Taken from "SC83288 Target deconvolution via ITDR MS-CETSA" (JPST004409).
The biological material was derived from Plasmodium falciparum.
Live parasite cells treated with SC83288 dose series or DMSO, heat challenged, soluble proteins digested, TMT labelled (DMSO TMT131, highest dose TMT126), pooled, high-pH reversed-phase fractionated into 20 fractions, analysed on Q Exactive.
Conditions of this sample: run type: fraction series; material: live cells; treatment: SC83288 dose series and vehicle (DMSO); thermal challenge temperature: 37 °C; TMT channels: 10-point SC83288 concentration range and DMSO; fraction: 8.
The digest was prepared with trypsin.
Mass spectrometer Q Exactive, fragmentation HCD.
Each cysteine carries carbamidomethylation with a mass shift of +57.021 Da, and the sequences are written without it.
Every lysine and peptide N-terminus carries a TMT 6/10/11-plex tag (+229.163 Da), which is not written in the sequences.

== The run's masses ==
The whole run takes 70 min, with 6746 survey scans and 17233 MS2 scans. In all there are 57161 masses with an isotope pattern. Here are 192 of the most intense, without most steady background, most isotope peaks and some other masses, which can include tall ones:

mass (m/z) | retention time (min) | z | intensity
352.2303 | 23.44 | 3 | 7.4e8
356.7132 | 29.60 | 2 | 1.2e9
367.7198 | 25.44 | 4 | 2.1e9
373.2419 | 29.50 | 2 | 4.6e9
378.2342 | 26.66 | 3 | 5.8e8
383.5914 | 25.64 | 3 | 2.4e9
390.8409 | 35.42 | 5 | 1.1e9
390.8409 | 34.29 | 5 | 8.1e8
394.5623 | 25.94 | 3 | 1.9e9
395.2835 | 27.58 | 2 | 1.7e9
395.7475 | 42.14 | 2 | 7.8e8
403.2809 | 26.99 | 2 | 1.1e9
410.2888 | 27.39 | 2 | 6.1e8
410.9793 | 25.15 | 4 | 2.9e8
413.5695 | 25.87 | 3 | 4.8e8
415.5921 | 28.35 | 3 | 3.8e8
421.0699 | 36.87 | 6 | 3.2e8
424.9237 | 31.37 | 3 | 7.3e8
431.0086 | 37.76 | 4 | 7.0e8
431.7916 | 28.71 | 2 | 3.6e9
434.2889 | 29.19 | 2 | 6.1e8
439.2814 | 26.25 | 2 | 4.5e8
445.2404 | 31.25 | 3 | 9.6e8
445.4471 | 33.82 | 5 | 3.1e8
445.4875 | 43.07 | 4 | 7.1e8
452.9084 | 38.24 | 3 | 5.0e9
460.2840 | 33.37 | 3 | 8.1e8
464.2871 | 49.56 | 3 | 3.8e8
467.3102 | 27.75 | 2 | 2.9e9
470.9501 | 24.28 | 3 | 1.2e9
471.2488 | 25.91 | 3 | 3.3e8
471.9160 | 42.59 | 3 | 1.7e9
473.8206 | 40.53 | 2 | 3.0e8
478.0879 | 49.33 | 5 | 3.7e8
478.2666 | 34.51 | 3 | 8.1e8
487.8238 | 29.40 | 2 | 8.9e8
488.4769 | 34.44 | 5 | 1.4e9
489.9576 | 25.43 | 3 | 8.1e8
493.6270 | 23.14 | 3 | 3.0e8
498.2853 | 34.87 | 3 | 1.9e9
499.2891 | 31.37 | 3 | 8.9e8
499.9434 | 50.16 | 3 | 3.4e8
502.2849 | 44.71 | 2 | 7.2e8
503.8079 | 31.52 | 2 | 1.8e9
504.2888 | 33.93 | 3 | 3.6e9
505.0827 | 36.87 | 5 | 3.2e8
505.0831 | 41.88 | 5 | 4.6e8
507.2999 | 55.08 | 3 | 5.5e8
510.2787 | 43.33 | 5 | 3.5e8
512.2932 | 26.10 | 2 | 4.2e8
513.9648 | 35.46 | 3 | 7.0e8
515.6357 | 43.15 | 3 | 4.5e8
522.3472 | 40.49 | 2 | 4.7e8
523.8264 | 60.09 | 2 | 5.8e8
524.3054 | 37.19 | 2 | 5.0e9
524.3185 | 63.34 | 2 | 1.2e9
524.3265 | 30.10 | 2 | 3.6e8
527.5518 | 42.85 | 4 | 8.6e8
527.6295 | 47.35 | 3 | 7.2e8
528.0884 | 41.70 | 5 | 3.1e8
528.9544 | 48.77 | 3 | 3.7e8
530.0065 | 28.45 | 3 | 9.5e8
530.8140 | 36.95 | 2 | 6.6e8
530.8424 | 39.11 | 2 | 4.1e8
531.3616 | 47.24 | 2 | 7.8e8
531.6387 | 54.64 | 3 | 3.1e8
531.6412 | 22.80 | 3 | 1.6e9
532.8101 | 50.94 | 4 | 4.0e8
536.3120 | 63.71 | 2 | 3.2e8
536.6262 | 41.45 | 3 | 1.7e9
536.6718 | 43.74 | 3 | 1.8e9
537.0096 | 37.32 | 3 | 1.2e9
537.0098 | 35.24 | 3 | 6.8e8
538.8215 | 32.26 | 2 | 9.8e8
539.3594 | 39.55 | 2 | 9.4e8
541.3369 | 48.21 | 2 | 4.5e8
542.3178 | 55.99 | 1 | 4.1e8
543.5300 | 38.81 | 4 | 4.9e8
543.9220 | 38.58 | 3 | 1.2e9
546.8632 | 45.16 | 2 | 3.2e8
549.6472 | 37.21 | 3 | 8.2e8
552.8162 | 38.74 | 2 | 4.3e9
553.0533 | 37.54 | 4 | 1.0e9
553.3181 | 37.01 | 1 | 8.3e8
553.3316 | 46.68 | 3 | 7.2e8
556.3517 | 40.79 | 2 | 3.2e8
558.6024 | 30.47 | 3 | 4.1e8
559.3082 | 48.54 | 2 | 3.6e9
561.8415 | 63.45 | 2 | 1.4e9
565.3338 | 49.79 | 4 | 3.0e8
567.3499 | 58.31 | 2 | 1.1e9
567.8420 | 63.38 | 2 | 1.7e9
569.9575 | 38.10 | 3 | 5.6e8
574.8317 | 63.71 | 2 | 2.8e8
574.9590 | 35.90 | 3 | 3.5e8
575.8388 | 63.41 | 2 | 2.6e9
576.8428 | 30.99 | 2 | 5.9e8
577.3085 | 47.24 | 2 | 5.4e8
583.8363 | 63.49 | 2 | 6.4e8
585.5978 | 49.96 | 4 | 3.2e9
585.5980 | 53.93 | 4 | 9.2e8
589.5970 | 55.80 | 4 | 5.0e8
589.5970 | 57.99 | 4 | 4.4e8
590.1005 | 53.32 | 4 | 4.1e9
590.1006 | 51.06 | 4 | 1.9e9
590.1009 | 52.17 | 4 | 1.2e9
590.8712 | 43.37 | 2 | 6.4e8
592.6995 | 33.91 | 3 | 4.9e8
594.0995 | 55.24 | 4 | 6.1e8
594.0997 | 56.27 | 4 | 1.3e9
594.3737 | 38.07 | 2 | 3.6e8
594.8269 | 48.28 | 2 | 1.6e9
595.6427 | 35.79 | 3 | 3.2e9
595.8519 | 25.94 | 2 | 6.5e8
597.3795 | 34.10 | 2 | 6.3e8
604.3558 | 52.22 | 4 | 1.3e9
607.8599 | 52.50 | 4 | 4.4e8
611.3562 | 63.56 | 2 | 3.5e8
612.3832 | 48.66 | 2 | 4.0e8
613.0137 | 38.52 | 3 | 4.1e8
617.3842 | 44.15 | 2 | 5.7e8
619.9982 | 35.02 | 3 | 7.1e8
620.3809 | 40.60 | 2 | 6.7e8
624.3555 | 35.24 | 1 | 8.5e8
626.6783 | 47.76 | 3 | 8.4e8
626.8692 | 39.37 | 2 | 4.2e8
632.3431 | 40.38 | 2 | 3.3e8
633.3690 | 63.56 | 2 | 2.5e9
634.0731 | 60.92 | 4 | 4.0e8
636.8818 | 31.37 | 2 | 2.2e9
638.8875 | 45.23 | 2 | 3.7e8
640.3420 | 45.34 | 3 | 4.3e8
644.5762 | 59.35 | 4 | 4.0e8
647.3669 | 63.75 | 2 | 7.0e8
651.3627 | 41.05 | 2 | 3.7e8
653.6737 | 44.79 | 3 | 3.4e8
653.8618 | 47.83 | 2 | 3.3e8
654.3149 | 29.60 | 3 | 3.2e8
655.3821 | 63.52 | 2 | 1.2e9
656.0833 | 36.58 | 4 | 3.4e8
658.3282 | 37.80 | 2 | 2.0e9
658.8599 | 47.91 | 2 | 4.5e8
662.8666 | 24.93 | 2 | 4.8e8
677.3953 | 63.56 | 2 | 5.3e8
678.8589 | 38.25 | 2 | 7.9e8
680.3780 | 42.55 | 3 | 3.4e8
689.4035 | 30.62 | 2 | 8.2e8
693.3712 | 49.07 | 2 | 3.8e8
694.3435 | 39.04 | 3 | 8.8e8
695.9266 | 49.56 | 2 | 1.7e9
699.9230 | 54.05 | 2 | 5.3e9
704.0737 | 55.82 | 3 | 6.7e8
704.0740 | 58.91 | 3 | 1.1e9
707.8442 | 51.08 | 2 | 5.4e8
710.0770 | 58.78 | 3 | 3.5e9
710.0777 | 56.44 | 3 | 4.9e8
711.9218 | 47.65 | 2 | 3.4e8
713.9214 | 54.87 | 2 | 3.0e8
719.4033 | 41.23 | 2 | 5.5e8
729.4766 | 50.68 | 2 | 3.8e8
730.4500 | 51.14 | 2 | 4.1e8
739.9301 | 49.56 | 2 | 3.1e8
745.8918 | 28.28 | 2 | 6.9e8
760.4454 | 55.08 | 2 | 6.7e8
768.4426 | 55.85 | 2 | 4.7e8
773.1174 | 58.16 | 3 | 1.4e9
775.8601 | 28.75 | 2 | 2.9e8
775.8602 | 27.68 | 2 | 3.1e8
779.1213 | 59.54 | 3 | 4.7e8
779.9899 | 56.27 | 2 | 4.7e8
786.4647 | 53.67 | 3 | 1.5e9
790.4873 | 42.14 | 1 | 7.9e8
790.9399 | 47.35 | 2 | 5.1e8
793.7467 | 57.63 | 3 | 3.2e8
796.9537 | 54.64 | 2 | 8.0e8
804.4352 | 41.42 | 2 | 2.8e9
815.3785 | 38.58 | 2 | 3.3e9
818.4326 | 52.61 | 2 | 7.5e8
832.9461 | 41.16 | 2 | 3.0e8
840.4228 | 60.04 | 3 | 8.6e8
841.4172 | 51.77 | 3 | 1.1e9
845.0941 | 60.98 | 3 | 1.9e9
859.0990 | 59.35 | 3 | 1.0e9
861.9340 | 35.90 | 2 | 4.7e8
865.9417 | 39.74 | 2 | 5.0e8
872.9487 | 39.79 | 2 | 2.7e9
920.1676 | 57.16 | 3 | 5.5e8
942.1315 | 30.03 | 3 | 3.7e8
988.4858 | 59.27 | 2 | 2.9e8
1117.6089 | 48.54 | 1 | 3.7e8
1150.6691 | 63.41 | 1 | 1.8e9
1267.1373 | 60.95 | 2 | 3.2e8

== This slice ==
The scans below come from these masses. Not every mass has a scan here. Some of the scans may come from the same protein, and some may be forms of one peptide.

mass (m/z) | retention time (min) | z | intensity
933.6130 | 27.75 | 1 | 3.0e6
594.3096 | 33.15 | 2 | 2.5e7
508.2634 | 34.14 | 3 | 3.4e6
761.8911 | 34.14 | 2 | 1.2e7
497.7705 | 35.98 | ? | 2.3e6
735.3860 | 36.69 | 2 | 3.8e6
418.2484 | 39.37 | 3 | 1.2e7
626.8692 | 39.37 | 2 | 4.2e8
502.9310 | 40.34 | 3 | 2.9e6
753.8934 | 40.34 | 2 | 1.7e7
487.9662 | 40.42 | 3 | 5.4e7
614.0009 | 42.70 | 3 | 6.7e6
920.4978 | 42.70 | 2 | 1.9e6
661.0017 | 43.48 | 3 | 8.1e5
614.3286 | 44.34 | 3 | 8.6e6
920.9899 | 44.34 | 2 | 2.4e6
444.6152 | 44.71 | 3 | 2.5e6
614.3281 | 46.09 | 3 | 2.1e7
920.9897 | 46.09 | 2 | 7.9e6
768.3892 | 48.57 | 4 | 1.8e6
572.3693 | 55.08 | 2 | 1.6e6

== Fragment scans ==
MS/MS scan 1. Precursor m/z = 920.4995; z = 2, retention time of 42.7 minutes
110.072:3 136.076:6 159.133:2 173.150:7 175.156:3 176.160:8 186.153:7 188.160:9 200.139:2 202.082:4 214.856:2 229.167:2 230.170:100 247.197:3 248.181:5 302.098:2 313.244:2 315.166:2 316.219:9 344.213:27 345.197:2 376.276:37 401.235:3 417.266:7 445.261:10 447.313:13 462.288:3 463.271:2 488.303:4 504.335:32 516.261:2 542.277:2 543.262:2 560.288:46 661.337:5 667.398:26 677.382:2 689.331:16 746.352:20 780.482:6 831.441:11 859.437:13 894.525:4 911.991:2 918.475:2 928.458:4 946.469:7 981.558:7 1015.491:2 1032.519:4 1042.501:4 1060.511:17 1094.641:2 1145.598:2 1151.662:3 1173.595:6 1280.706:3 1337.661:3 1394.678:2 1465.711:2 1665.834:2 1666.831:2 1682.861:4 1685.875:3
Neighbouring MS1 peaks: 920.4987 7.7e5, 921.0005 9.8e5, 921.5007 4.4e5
Labelled peaks: 376.276 = y_1+; 447.313 = y_2+; 504.335 = y_3+; 667.398 = y_4+; 780.482 = y_5+; 894.525 = y_6+; 981.558 = y_7+; 1094.641 = y_8+; 1151.662 = y_9+; 1280.706 = y_10+; 344.213 = b_1+; 445.261 = b_2+; 560.288 = b_3+; 689.331 = b_4+; 746.352 = b_5+; 859.437 = b_6+; 946.469 = b_7+; 1060.511 = b_8+; 1173.595 = b_9+; 542.277 = b_3-H2O+; 543.262 = b_3-NH3+; 928.458 = b_7-H2O+; 1042.501 = b_8-H2O+; 316.219 = a_1+; 417.266 = a_2+; 661.337 = a_4+; 831.441 = a_6+; 918.475 = a_7+; 1032.519 = a_8+; 1145.598 = a_9+; 911.991 = prec-NH3++; 202.082 = int. SN; 302.098 = int. DEG; 315.166 = int. LSN; 136.076 = Imm-Y; 230.170 = tag ion
First choice: NTDEGLSNIYGAK
How sure: 0.99

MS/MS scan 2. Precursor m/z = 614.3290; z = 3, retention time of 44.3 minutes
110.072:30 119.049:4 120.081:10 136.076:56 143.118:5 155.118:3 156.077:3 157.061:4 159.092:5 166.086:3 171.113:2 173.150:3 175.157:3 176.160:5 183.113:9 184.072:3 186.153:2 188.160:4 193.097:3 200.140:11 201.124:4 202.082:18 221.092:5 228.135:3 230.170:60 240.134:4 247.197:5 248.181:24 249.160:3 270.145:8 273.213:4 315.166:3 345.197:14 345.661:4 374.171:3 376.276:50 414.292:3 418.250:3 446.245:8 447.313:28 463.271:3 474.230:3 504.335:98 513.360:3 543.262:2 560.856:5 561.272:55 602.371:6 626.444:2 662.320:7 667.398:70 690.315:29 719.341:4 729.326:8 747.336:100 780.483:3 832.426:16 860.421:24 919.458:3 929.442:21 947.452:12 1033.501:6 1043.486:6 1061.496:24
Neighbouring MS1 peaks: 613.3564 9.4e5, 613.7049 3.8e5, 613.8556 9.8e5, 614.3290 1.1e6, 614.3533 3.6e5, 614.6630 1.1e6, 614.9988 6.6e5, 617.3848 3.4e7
Compared with scan 1, the neutral mass is about 0.98 Da heavier. Recurring here: that scan's y_1+, y_2+, y_3+, y_4+ and y_5+. Moved by the same mass: that scan's b_1+ to 345.197, b_2+ to 446.245, b_3+ to 561.272, b_4+ to 690.315, b_5+ to 747.336.
Labelled peaks: 376.276 = y_1+; 447.313 = y_2+; 504.335 = y_3+; 667.398 = y_4+; 780.483 = y_5+; 345.197 = b_1+; 446.245 = b_2+; 561.272 = b_3+; 690.315 = b_4+; 747.336 = b_5+; 860.421 = b_6+; 947.452 = b_7+; 1061.496 = b_8+; 543.262 = b_3-H2O+; 729.326 = b_5-H2O+; 929.442 = b_7-H2O+; 1043.486 = b_8-H2O+; 418.250 = a_2+; 662.320 = a_4+; 719.341 = a_5+; 832.426 = a_6+; 919.458 = a_7+; 1033.501 = a_8+; 143.118 = int. GL-CO; 171.113 = int. GL; 183.113 = int. LS-H2O; 184.072 = int. SN-H2O; 193.097 = int. YG-CO; 200.140 = int. NI-CO; 201.124 = int. LS; 202.082 = int. SN; 221.092 = int. YG; 228.135 = int. NI; 315.166 = int. LSN; 136.076 = Imm-Y; 230.170 = tag ion
First choice: N[Deamidated]TDEGLSNIYGAK
How sure: 0.99

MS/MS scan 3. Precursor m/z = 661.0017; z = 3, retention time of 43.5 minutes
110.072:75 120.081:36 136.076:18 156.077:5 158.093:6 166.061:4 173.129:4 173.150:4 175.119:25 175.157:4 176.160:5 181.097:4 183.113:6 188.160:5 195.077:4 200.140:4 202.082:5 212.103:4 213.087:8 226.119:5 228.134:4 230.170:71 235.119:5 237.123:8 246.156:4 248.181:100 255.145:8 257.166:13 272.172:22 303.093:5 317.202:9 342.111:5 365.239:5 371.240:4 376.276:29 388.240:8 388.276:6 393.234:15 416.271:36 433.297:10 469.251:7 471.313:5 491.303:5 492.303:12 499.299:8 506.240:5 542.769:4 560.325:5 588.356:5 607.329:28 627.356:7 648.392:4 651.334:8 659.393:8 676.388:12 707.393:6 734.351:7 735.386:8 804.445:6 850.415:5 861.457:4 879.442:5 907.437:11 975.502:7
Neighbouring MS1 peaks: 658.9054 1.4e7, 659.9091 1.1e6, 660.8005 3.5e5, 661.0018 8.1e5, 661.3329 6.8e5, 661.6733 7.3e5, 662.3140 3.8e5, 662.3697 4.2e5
Labelled peaks: 175.119 = y_1+; 272.172 = y_2+; 371.240 = y_3+; 499.299 = y_4+; 627.356 = y_5+; 861.457 = y_7+; 975.502 = y_8+; 393.234 = b_1+; 492.303 = b_2+; 607.329 = b_3+; 735.386 = b_4+; 850.415 = b_5+; 907.437 = b_6+; 158.093 = y_1-NH3+; 255.145 = y_2-NH3+; 365.239 = a_1+; 707.393 = a_4+; 879.442 = a_6+; 120.081 = Imm-F; 136.076 = Imm-Y; 230.170 = tag ion
First choice: YVN[Deamidated]QN[Deamidated]GVNSFQQVPR
How sure: 0.98

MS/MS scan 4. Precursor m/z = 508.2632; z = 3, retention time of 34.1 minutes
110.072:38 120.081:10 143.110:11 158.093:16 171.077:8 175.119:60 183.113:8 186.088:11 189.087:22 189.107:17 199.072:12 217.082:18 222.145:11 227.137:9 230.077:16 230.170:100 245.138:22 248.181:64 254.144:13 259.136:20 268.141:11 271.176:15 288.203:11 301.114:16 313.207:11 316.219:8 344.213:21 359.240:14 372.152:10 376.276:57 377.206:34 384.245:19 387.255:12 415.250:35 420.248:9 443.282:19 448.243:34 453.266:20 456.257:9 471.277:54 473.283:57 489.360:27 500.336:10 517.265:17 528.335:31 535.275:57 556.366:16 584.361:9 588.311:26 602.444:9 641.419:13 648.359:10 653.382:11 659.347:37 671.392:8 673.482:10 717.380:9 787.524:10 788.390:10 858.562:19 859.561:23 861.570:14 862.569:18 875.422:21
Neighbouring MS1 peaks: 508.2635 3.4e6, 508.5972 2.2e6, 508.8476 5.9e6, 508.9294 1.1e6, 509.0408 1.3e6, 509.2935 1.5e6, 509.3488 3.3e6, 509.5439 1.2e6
Labelled peaks: 175.119 = y_1+; 288.203 = y_2+; 359.240 = y_3+; 473.283 = y_4+; 588.311 = y_5+; 659.347 = y_6+; 788.390 = y_7+; 875.422 = y_8+; 377.206 = b_1+; 448.243 = b_2+; 535.275 = b_3+; 648.359 = b_4+; 158.093 = y_1-NH3+; 271.176 = y_2-NH3+; 456.257 = y_4-NH3+; 384.245 = b_2-CH4SO+; 471.277 = b_3-CH4SO+; 517.265 = b_3-H2O+; 584.361 = b_4-CH4SO+; 671.392 = b_5-CH4SO+; 717.380 = b_5-H2O+; 420.248 = a_2+; 301.114 = int. ADN; 372.152 = int. ADNA; 230.170 = tag ion
First choice: M[Oxidation]ASISEADNAIR
How sure: 0.99

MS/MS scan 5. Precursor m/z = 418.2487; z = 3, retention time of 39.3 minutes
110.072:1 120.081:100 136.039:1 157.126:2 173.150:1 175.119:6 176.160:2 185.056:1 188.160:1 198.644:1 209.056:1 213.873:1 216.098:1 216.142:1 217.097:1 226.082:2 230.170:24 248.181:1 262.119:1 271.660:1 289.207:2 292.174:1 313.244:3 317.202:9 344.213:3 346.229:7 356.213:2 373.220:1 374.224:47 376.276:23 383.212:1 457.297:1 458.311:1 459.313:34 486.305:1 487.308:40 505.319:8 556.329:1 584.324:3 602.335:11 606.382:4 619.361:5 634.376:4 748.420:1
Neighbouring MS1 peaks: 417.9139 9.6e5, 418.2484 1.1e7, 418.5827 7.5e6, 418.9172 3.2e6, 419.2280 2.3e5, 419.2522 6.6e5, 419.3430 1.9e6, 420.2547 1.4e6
Labelled peaks: 376.276 = y_1+; 505.319 = y_2+; 619.361 = y_3+; 317.202 = b_1+; 374.224 = b_2+; 487.308 = b_3+; 634.376 = b_4+; 748.420 = b_5+; 602.335 = y_3-NH3+; 356.213 = b_2-H2O+; 289.207 = a_1+; 346.229 = a_2+; 459.313 = a_3+; 606.382 = a_4+; 262.119 = int. FN; 120.081 = Imm-F; 230.170 = tag ion
First choice: SGLFNEK
How sure: 0.98

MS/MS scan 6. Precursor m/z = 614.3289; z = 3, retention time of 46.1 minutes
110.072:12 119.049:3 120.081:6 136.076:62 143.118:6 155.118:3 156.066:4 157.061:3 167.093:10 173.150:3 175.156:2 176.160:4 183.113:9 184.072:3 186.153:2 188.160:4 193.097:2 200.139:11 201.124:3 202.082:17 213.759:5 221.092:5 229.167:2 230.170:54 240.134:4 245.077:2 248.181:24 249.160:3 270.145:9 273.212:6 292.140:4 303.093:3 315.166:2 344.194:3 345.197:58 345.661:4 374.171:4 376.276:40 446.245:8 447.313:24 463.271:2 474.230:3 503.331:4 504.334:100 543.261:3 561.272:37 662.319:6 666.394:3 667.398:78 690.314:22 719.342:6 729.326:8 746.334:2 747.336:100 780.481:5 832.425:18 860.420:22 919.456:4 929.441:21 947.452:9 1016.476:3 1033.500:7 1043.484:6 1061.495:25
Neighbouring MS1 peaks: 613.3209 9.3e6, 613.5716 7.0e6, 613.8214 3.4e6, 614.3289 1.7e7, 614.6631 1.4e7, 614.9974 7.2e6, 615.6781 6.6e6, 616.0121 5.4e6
Same precursor as scan 2, but 2 min later. The peaks in common include scan 2's b_6+, b_7+, b_8+, y_1+, y_2+, y_3+, y_4+ and y_5+.
Labelled peaks: 376.276 = y_1+; 447.313 = y_2+; 504.334 = y_3+; 667.398 = y_4+; 780.481 = y_5+; 345.197 = b_1+; 446.245 = b_2+; 561.272 = b_3+; 690.314 = b_4+; 747.336 = b_5+; 860.420 = b_6+; 947.452 = b_7+; 1061.495 = b_8+; 543.261 = b_3-H2O+; 729.326 = b_5-H2O+; 929.441 = b_7-H2O+; 1043.484 = b_8-H2O+; 662.319 = a_4+; 719.342 = a_5+; 832.425 = a_6+; 919.456 = a_7+; 1033.500 = a_8+; 183.113 = int. LS-H2O; 184.072 = int. SN-H2O; 193.097 = int. YG-CO; 201.124 = int. LS; 202.082 = int. SN; 221.092 = int. YG; 245.077 = int. DE; 315.166 = int. LSN; 136.076 = Imm-Y; 230.170 = tag ion
First choice: N[Deamidated]TDEGLSNIYGAK
How sure: 0.99

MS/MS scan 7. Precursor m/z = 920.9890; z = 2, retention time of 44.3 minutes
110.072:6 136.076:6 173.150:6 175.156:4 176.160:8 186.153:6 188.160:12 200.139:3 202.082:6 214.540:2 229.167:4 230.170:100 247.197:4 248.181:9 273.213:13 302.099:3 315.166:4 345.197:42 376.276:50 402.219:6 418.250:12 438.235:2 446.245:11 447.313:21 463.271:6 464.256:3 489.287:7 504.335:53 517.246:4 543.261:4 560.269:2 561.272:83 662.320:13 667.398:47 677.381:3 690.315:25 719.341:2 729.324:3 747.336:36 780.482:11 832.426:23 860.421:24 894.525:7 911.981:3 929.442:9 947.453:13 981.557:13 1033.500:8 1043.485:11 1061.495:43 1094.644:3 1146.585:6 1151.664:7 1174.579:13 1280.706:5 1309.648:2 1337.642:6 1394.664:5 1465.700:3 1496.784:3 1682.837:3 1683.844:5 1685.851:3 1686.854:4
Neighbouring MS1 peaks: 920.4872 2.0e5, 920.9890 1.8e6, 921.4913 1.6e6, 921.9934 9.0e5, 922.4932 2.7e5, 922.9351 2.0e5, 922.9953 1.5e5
The same neutral mass as scan 6, in a different charge state, but 2 min earlier. Recurring here: that scan's b_6+, b_7+, b_8+, y_1+, y_2+, y_3+, y_4+ and y_5+.
Labelled peaks: 376.276 = y_1+; 447.313 = y_2+; 504.335 = y_3+; 667.398 = y_4+; 780.482 = y_5+; 894.525 = y_6+; 981.557 = y_7+; 1094.644 = y_8+; 1151.664 = y_9+; 1280.706 = y_10+; 1496.784 = y_12+; 345.197 = b_1+; 446.245 = b_2+; 561.272 = b_3+; 690.315 = b_4+; 747.336 = b_5+; 860.421 = b_6+; 947.453 = b_7+; 1061.495 = b_8+; 1174.579 = b_9+; 1337.642 = b_10+; 1394.664 = b_11+; 1465.700 = b_12+; 543.261 = b_3-H2O+; 729.324 = b_5-H2O+; 929.442 = b_7-H2O+; 1043.485 = b_8-H2O+; 418.250 = a_2+; 662.320 = a_4+; 719.341 = a_5+; 832.426 = a_6+; 1033.500 = a_8+; 1146.585 = a_9+; 1309.648 = a_10+; 911.981 = prec-H2O++; 202.082 = int. SN; 302.099 = int. DEG; 315.166 = int. LSN; 136.076 = Imm-Y; 230.170 = tag ion
First choice: N[Deamidated]TDEGLSNIYGAK
How sure: 0.99

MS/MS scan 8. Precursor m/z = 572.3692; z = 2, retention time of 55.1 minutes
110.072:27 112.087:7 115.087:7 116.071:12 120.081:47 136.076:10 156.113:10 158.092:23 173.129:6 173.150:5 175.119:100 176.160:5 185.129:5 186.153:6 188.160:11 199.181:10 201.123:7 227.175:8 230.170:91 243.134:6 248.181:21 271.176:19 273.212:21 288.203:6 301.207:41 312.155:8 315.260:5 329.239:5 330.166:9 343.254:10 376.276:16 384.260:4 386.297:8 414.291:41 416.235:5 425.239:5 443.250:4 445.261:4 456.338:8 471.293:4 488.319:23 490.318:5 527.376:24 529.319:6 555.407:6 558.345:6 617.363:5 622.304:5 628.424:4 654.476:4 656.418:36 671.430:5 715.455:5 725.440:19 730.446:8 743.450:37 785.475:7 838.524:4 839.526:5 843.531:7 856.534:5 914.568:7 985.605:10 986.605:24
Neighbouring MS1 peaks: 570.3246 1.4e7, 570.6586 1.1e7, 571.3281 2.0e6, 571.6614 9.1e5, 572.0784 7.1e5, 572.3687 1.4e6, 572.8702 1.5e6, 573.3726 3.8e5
Labelled peaks: 175.119 = y_1+; 288.203 = y_2+; 488.319 = y_4+; 617.363 = y_5+; 730.446 = y_6+; 843.531 = y_7+; 301.207 = b_1+; 414.291 = b_2+; 527.376 = b_3+; 656.418 = b_4+; 743.450 = b_5+; 856.534 = b_6+; 158.092 = y_1-NH3+; 271.176 = y_2-NH3+; 384.260 = y_3-NH3+; 471.293 = y_4-NH3+; 725.440 = b_5-H2O+; 838.524 = b_6-H2O+; 273.212 = a_1+; 386.297 = a_2+; 628.424 = a_4+; 715.455 = a_5+; 173.129 = int. SL-CO; 199.181 = int. II-CO; 201.123 = int. SL; 227.175 = int. II; 243.134 = int. IE; 312.155 = int. IES-H2O; 330.166 = int. IES; 443.250 = int. IIES; 112.087 = Imm-R-NH3; 230.170 = tag ion
First choice: AIIESLLR
How sure: 0.99

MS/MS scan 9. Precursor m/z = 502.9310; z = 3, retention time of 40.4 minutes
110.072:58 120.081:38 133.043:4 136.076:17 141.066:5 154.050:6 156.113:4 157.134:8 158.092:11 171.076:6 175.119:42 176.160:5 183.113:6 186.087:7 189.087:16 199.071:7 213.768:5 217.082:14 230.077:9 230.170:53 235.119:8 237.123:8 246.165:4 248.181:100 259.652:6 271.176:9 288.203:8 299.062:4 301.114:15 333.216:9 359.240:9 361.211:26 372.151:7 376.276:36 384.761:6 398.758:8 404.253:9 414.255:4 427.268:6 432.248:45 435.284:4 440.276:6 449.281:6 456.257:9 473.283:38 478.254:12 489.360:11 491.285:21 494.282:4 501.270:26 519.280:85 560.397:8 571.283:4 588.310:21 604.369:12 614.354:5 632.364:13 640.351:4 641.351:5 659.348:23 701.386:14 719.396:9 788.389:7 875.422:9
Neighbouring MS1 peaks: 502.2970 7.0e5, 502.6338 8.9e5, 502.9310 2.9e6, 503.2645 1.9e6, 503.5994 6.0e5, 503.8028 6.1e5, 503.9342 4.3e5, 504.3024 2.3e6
Compared with scan 4, this peptide measures about 16.00 Da lighter. The peaks in common include scan 4's y_1+, y_2+, y_3+, y_4+, y_5+, y_6+, y_7+ and y_8+. Shifted by that mass: that scan's b_1+ to 361.211, b_2+ to 432.248, b_3+ to 519.280, b_4+ to 632.364.
Labelled peaks: 175.119 = y_1+; 288.203 = y_2+; 359.240 = y_3+; 473.283 = y_4+; 588.310 = y_5+; 659.348 = y_6+; 788.389 = y_7+; 875.422 = y_8+; 361.211 = b_1+; 432.248 = b_2+; 519.280 = b_3+; 632.364 = b_4+; 719.396 = b_5+; 158.092 = y_1-NH3+; 271.176 = y_2-NH3+; 456.257 = y_4-NH3+; 571.283 = y_5-NH3+; 501.270 = b_3-H2O+; 614.354 = b_4-H2O+; 701.386 = b_5-H2O+; 333.216 = a_1+; 404.253 = a_2+; 491.285 = a_3+; 604.369 = a_4+; 186.087 = int. NA; 189.087 = int. SE-CO; 199.071 = int. SE-H2O; 217.082 = int. SE; 230.077 = int. DN; 301.114 = int. ADN; 372.151 = int. ADNA; 230.170 = tag ion
First choice: MASISEADNAIR
How sure: 0.99

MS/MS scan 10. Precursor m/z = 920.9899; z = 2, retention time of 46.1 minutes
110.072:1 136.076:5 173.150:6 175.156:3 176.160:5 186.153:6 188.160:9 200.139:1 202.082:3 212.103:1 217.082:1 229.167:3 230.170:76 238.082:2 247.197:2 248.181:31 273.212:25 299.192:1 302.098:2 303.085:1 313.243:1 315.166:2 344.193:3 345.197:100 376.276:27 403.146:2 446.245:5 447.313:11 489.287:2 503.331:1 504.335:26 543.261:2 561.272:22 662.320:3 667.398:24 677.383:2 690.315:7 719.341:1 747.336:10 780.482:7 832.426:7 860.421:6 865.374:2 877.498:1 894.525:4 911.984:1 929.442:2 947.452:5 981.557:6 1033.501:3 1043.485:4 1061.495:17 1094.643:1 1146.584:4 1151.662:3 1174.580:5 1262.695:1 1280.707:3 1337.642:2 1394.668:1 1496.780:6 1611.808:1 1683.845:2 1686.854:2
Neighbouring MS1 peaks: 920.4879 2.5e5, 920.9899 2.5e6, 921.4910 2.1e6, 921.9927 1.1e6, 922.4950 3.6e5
Same neutral mass as scan 2, in a different charge state, but 2 min later. Recurring here: scan 2's b_6+, b_7+, b_8+, y_1+, y_2+, y_3+, y_4+ and y_5+.
Labelled peaks: 376.276 = y_1+; 447.313 = y_2+; 504.335 = y_3+; 667.398 = y_4+; 780.482 = y_5+; 894.525 = y_6+; 981.557 = y_7+; 1094.643 = y_8+; 1151.662 = y_9+; 1280.707 = y_10+; 1496.780 = y_12+; 345.197 = b_1+; 446.245 = b_2+; 561.272 = b_3+; 690.315 = b_4+; 747.336 = b_5+; 860.421 = b_6+; 947.452 = b_7+; 1061.495 = b_8+; 1174.580 = b_9+; 1337.642 = b_10+; 1394.668 = b_11+; 877.498 = y_6-NH3+; 1262.695 = y_10-H2O+; 543.261 = b_3-H2O+; 929.442 = b_7-H2O+; 1043.485 = b_8-H2O+; 662.320 = a_4+; 719.341 = a_5+; 832.426 = a_6+; 1033.501 = a_8+; 1146.584 = a_9+; 911.984 = prec-H2O++; 202.082 = int. SN; 217.082 = int. TD; 302.098 = int. DEG; 315.166 = int. LSN; 403.146 = int. TDEG; 136.076 = Imm-Y; 230.170 = tag ion
First choice: N[Deamidated]TDEGLSNIYGAK
How sure: 0.99

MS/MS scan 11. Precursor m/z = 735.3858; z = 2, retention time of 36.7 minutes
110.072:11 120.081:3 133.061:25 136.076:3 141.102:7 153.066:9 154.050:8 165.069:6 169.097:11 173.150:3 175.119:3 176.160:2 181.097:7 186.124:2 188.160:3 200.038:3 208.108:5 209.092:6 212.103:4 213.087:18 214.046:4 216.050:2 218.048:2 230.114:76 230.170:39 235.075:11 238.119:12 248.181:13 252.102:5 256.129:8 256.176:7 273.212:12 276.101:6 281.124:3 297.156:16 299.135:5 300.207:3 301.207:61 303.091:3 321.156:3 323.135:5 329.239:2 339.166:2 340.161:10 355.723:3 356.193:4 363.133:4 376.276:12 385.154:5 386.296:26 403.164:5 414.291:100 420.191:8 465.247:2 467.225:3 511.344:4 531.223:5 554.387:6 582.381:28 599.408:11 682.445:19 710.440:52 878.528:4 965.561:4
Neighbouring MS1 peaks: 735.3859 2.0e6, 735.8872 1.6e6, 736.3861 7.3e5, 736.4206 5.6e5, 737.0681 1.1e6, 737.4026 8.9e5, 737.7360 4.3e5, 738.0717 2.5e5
Labelled peaks: 133.061 = y_1+; 230.114 = y_2+; 301.207 = b_1+; 414.291 = b_2+; 511.344 = b_3+; 582.381 = b_4+; 710.440 = b_5+; 878.528 = b_7+; 965.561 = b_8+; 212.103 = y_2-H2O+; 213.087 = y_2-NH3+; 340.161 = y_3-H2O+; 273.212 = a_1+; 386.296 = a_2+; 554.387 = a_4+; 682.445 = a_5+; 141.102 = int. PA-CO; 169.097 = int. PA; 235.075 = int. SM[Oxidation]; 238.119 = int. PAS-H2O; 256.129 = int. PAS; 276.101 = int. M[Oxidation]Q; 297.156 = int. PAQ; 363.133 = int. SM[Oxidation]Q; 403.164 = int. PASM[Oxidation]; 465.247 = int. PAQPA; 531.223 = int. PASM[Oxidation]Q; 230.170 = tag ion
First choice: AIPAQPASM[Oxidation]QPN
How sure: 0.99

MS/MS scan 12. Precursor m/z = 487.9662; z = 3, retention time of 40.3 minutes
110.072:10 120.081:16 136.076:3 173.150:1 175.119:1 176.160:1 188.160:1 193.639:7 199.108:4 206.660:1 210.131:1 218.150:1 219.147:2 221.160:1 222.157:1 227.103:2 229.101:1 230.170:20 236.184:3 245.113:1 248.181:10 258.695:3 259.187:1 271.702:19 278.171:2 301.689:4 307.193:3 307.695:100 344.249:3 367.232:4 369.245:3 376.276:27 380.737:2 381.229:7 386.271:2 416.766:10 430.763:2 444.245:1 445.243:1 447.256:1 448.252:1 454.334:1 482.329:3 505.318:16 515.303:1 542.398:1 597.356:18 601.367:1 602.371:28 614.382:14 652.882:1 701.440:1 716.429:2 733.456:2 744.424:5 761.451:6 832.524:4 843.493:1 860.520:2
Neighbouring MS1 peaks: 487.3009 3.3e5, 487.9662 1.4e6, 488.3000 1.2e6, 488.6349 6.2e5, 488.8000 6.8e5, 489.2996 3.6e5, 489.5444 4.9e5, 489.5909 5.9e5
Labelled peaks: 376.276 = y_1+; 505.318 = y_2+; 602.371 = y_3+; 301.689 = y_3++; 701.440 = y_4+; 386.271 = b_1+; 193.639 = b_1++; 614.382 = b_3+; 307.695 = b_3++; 761.451 = b_4+; 381.229 = b_4++; 860.520 = b_5+; 430.763 = b_5++; 482.329 = b_2-NH3+; 597.356 = b_3-NH3+; 744.424 = b_4-NH3+; 843.493 = b_5-NH3+; 733.456 = a_4+; 832.524 = a_5+; 199.108 = int. PE-CO; 227.103 = int. PE; 120.081 = Imm-F; 230.170 = tag ion
First choice: RLDFVPEK
How sure: 0.99

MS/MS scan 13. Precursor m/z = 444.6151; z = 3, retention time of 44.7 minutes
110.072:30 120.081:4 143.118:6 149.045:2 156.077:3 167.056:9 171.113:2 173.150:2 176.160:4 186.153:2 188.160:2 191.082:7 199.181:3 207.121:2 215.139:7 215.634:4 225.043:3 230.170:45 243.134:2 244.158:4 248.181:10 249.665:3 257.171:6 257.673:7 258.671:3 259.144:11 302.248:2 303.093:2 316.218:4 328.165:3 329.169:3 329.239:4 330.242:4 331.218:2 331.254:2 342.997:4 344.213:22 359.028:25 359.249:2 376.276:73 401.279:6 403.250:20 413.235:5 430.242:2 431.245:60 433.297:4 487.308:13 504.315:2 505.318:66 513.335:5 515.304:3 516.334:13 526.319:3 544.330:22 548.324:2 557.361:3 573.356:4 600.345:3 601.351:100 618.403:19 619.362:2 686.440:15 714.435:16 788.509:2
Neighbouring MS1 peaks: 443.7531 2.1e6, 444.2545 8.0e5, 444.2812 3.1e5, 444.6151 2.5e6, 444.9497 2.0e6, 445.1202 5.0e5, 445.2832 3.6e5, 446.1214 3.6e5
Labelled peaks: no ion series assigned
First choice: no confident match

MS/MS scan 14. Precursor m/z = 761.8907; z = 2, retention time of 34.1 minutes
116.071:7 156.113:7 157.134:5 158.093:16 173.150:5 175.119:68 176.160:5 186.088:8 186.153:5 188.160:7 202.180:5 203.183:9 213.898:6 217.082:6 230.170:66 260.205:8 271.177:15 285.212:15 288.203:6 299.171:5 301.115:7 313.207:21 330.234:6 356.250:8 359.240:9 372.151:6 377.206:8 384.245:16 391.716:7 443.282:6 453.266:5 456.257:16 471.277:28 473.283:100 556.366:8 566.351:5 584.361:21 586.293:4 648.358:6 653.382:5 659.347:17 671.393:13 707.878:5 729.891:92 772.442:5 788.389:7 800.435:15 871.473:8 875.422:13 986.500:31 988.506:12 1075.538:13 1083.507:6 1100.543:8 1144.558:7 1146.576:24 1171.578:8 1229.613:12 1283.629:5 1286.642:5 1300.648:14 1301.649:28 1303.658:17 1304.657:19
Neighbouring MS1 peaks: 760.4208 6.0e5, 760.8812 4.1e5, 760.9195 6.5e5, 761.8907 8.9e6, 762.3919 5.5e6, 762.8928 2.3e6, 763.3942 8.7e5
Same neutral mass as scan 4, in a different charge state and at about the same time. The peaks in common include that scan's b_4+, y_1+, y_2+, y_3+, y_4+, y_6+, y_7+ and y_8+.
Labelled peaks: 175.119 = y_1+; 288.203 = y_2+; 359.240 = y_3+; 473.283 = y_4+; 659.347 = y_6+; 788.389 = y_7+; 875.422 = y_8+; 988.506 = y_9+; 1075.538 = y_10+; 1146.576 = y_11+; 377.206 = b_1+; 648.358 = b_4+; 158.093 = y_1-NH3+; 271.177 = y_2-NH3+; 456.257 = y_4-NH3+; 384.245 = b_2-CH4SO+; 471.277 = b_3-CH4SO+; 584.361 = b_4-CH4SO+; 671.393 = b_5-CH4SO+; 800.435 = b_6-CH4SO+; 871.473 = b_7-CH4SO+; 986.500 = b_8-CH4SO+; 1100.543 = b_9-CH4SO+; 1171.578 = b_10-CH4SO+; 729.891 = prec-CH4SO++; 299.171 = int. NAI; 301.115 = int. ADN; 372.151 = int. ADNA; 230.170 = tag ion
First choice: M[Oxidation]ASISEADNAIR
How sure: 0.99

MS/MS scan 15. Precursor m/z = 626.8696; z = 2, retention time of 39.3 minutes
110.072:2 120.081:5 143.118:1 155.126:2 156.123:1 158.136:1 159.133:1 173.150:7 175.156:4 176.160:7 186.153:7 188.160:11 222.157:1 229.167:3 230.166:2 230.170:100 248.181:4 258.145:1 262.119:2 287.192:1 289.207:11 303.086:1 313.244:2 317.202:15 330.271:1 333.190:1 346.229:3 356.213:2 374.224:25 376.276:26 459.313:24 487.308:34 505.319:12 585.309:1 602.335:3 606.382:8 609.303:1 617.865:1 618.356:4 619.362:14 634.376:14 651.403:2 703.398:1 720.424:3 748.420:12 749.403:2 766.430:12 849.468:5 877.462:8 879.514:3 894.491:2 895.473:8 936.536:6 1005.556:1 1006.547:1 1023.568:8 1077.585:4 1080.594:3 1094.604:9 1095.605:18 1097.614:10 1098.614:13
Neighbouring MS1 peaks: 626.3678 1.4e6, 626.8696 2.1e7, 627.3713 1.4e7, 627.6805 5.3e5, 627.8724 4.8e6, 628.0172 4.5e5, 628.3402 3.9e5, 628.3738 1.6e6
The same neutral mass as scan 5, in a different charge state and at about the same time. Shared peaks include that scan's b_1+, b_2+, b_3+, b_4+, b_5+, y_1+, y_2+ and y_3+.
Labelled peaks: 376.276 = y_1+; 505.319 = y_2+; 619.362 = y_3+; 766.430 = y_4+; 879.514 = y_5+; 936.536 = y_6+; 317.202 = b_1+; 374.224 = b_2+; 487.308 = b_3+; 634.376 = b_4+; 748.420 = b_5+; 877.462 = b_6+; 602.335 = y_3-NH3+; 749.403 = y_4-NH3+; 356.213 = b_2-H2O+; 289.207 = a_1+; 346.229 = a_2+; 459.313 = a_3+; 606.382 = a_4+; 720.424 = a_5+; 849.468 = a_6+; 617.865 = prec-H2O++; 618.356 = prec-NH3++; 262.119 = int. FN; 120.081 = Imm-F; 230.170 = tag ion
First choice: SGLFNEK
How sure: 0.99

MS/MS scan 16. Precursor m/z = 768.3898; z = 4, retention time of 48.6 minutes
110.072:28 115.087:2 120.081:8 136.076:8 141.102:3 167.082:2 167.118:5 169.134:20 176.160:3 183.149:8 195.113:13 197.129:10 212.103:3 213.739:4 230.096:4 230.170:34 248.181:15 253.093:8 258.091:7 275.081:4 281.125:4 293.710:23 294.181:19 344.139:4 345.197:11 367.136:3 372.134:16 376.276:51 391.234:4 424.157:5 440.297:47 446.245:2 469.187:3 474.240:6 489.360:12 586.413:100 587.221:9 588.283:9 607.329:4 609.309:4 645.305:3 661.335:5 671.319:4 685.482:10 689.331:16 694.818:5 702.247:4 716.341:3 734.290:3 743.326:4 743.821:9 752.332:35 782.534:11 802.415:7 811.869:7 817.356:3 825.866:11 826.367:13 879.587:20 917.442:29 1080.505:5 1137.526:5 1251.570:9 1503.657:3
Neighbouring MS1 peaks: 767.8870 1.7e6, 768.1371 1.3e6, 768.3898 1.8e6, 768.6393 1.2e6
Labelled peaks: 376.276 = y_1+; 489.360 = y_2+; 586.413 = y_3+; 293.710 = y_3++; 685.482 = y_4+; 782.534 = y_5+; 879.587 = y_6+; 440.297 = y_6++; 345.197 = b_1+; 474.240 = b_2+; 588.283 = b_3+; 689.331 = b_4+; 802.415 = b_5+; 917.442 = b_6+; 1080.505 = b_7+; 1137.526 = b_8+; 1251.570 = b_9+; 694.818 = b_10++; 1503.657 = b_11+; 752.332 = b_11++; 825.866 = b_12++; 671.319 = b_4-H2O+; 743.326 = b_11-H2O++; 743.821 = b_11-NH3++; 817.356 = b_12-NH3++; 446.245 = a_2+; 661.335 = a_4+; 167.118 = int. PP-CO; 169.134 = int. PV-CO; 195.113 = int. PP; 197.129 = int. PV; 212.103 = int. NP; 230.096 = int. PC-CO; 253.093 = int. HD; 258.091 = int. PC; 275.081 = int. CN; 294.181 = int. PPV; 367.136 = int. NHD; 372.134 = int. PCN; 391.234 = int. PPVP; 424.157 = int. GNHD; 469.187 = int. PCNP; 110.072 = Imm-H; 120.081 = Imm-F; 136.076 = Imm-Y; 230.170 = tag ion; 826.367 = b_12++ M+1
First choice: DENTIDYGNHDFPCNPAPPVPIK isolated at M+2
How sure: 0.98

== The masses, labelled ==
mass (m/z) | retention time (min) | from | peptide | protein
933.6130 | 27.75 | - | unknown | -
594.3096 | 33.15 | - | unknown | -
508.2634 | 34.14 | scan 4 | M[Oxidation]ASISEADNAIR | CUGBP Elav-like family member 1 (Q8IDB7)
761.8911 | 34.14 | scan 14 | M[Oxidation]ASISEADNAIR | CUGBP Elav-like family member 1 (Q8IDB7)
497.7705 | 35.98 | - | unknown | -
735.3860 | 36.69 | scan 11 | AIPAQPASM[Oxidation]QPN | CUGBP Elav-like family member 1 (Q8IDB7)
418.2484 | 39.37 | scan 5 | SGLFNEK | PF10_0343
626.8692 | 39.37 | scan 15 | SGLFNEK | PF10_0343
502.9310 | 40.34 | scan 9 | MASISEADNAIR | CUGBP Elav-like family member 1 (Q8IDB7)
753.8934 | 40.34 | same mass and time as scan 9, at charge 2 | MASISEADNAIR | CUGBP Elav-like family member 1 (Q8IDB7)
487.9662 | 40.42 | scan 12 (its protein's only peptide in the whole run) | RLDFVPEK | 40S ribosomal protein S17, putative (Q8I502) (rests on one peptide)
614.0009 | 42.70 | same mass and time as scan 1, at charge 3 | NTDEGLSNIYGAK | PF10_0343
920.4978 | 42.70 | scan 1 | NTDEGLSNIYGAK | PF10_0343
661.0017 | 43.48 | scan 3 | YVN[Deamidated]QN[Deamidated]GVNSFQQVPR | CUGBP Elav-like family member 1 (Q8IDB7)
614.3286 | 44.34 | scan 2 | N[Deamidated]TDEGLSNIYGAK | PF10_0343
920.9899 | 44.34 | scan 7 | N[Deamidated]TDEGLSNIYGAK | PF10_0343
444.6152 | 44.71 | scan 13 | unknown | -
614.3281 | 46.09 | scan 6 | N[Deamidated]TDEGLSNIYGAK | PF10_0343
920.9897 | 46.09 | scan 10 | N[Deamidated]TDEGLSNIYGAK | PF10_0343
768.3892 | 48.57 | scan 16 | DENTIDYGNHDFPCNPAPPVPIK isolated at M+2 | CUGBP Elav-like family member 1 (Q8IDB7)
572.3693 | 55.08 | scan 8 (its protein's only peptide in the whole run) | AIIESLLR | Heat shock protein 101 (Q8IIJ8) (rests on one peptide)

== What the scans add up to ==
- Scans 1, 2, 5, 6, 7, 10 and 15: 2 peptides of S-antigen protein (PF10_0343, Q03400). These scans cover residues 27-39 and 44-50 of its 585 residues.
- Scans 3, 4, 9, 11, 14 and 16: 4 peptides of CUGBP Elav-like family member 1 (PF3D7_1359400, Q8IDB7). These scans cover residues 64-86, 133-144, 455-469 and 473-484 of its 509 residues.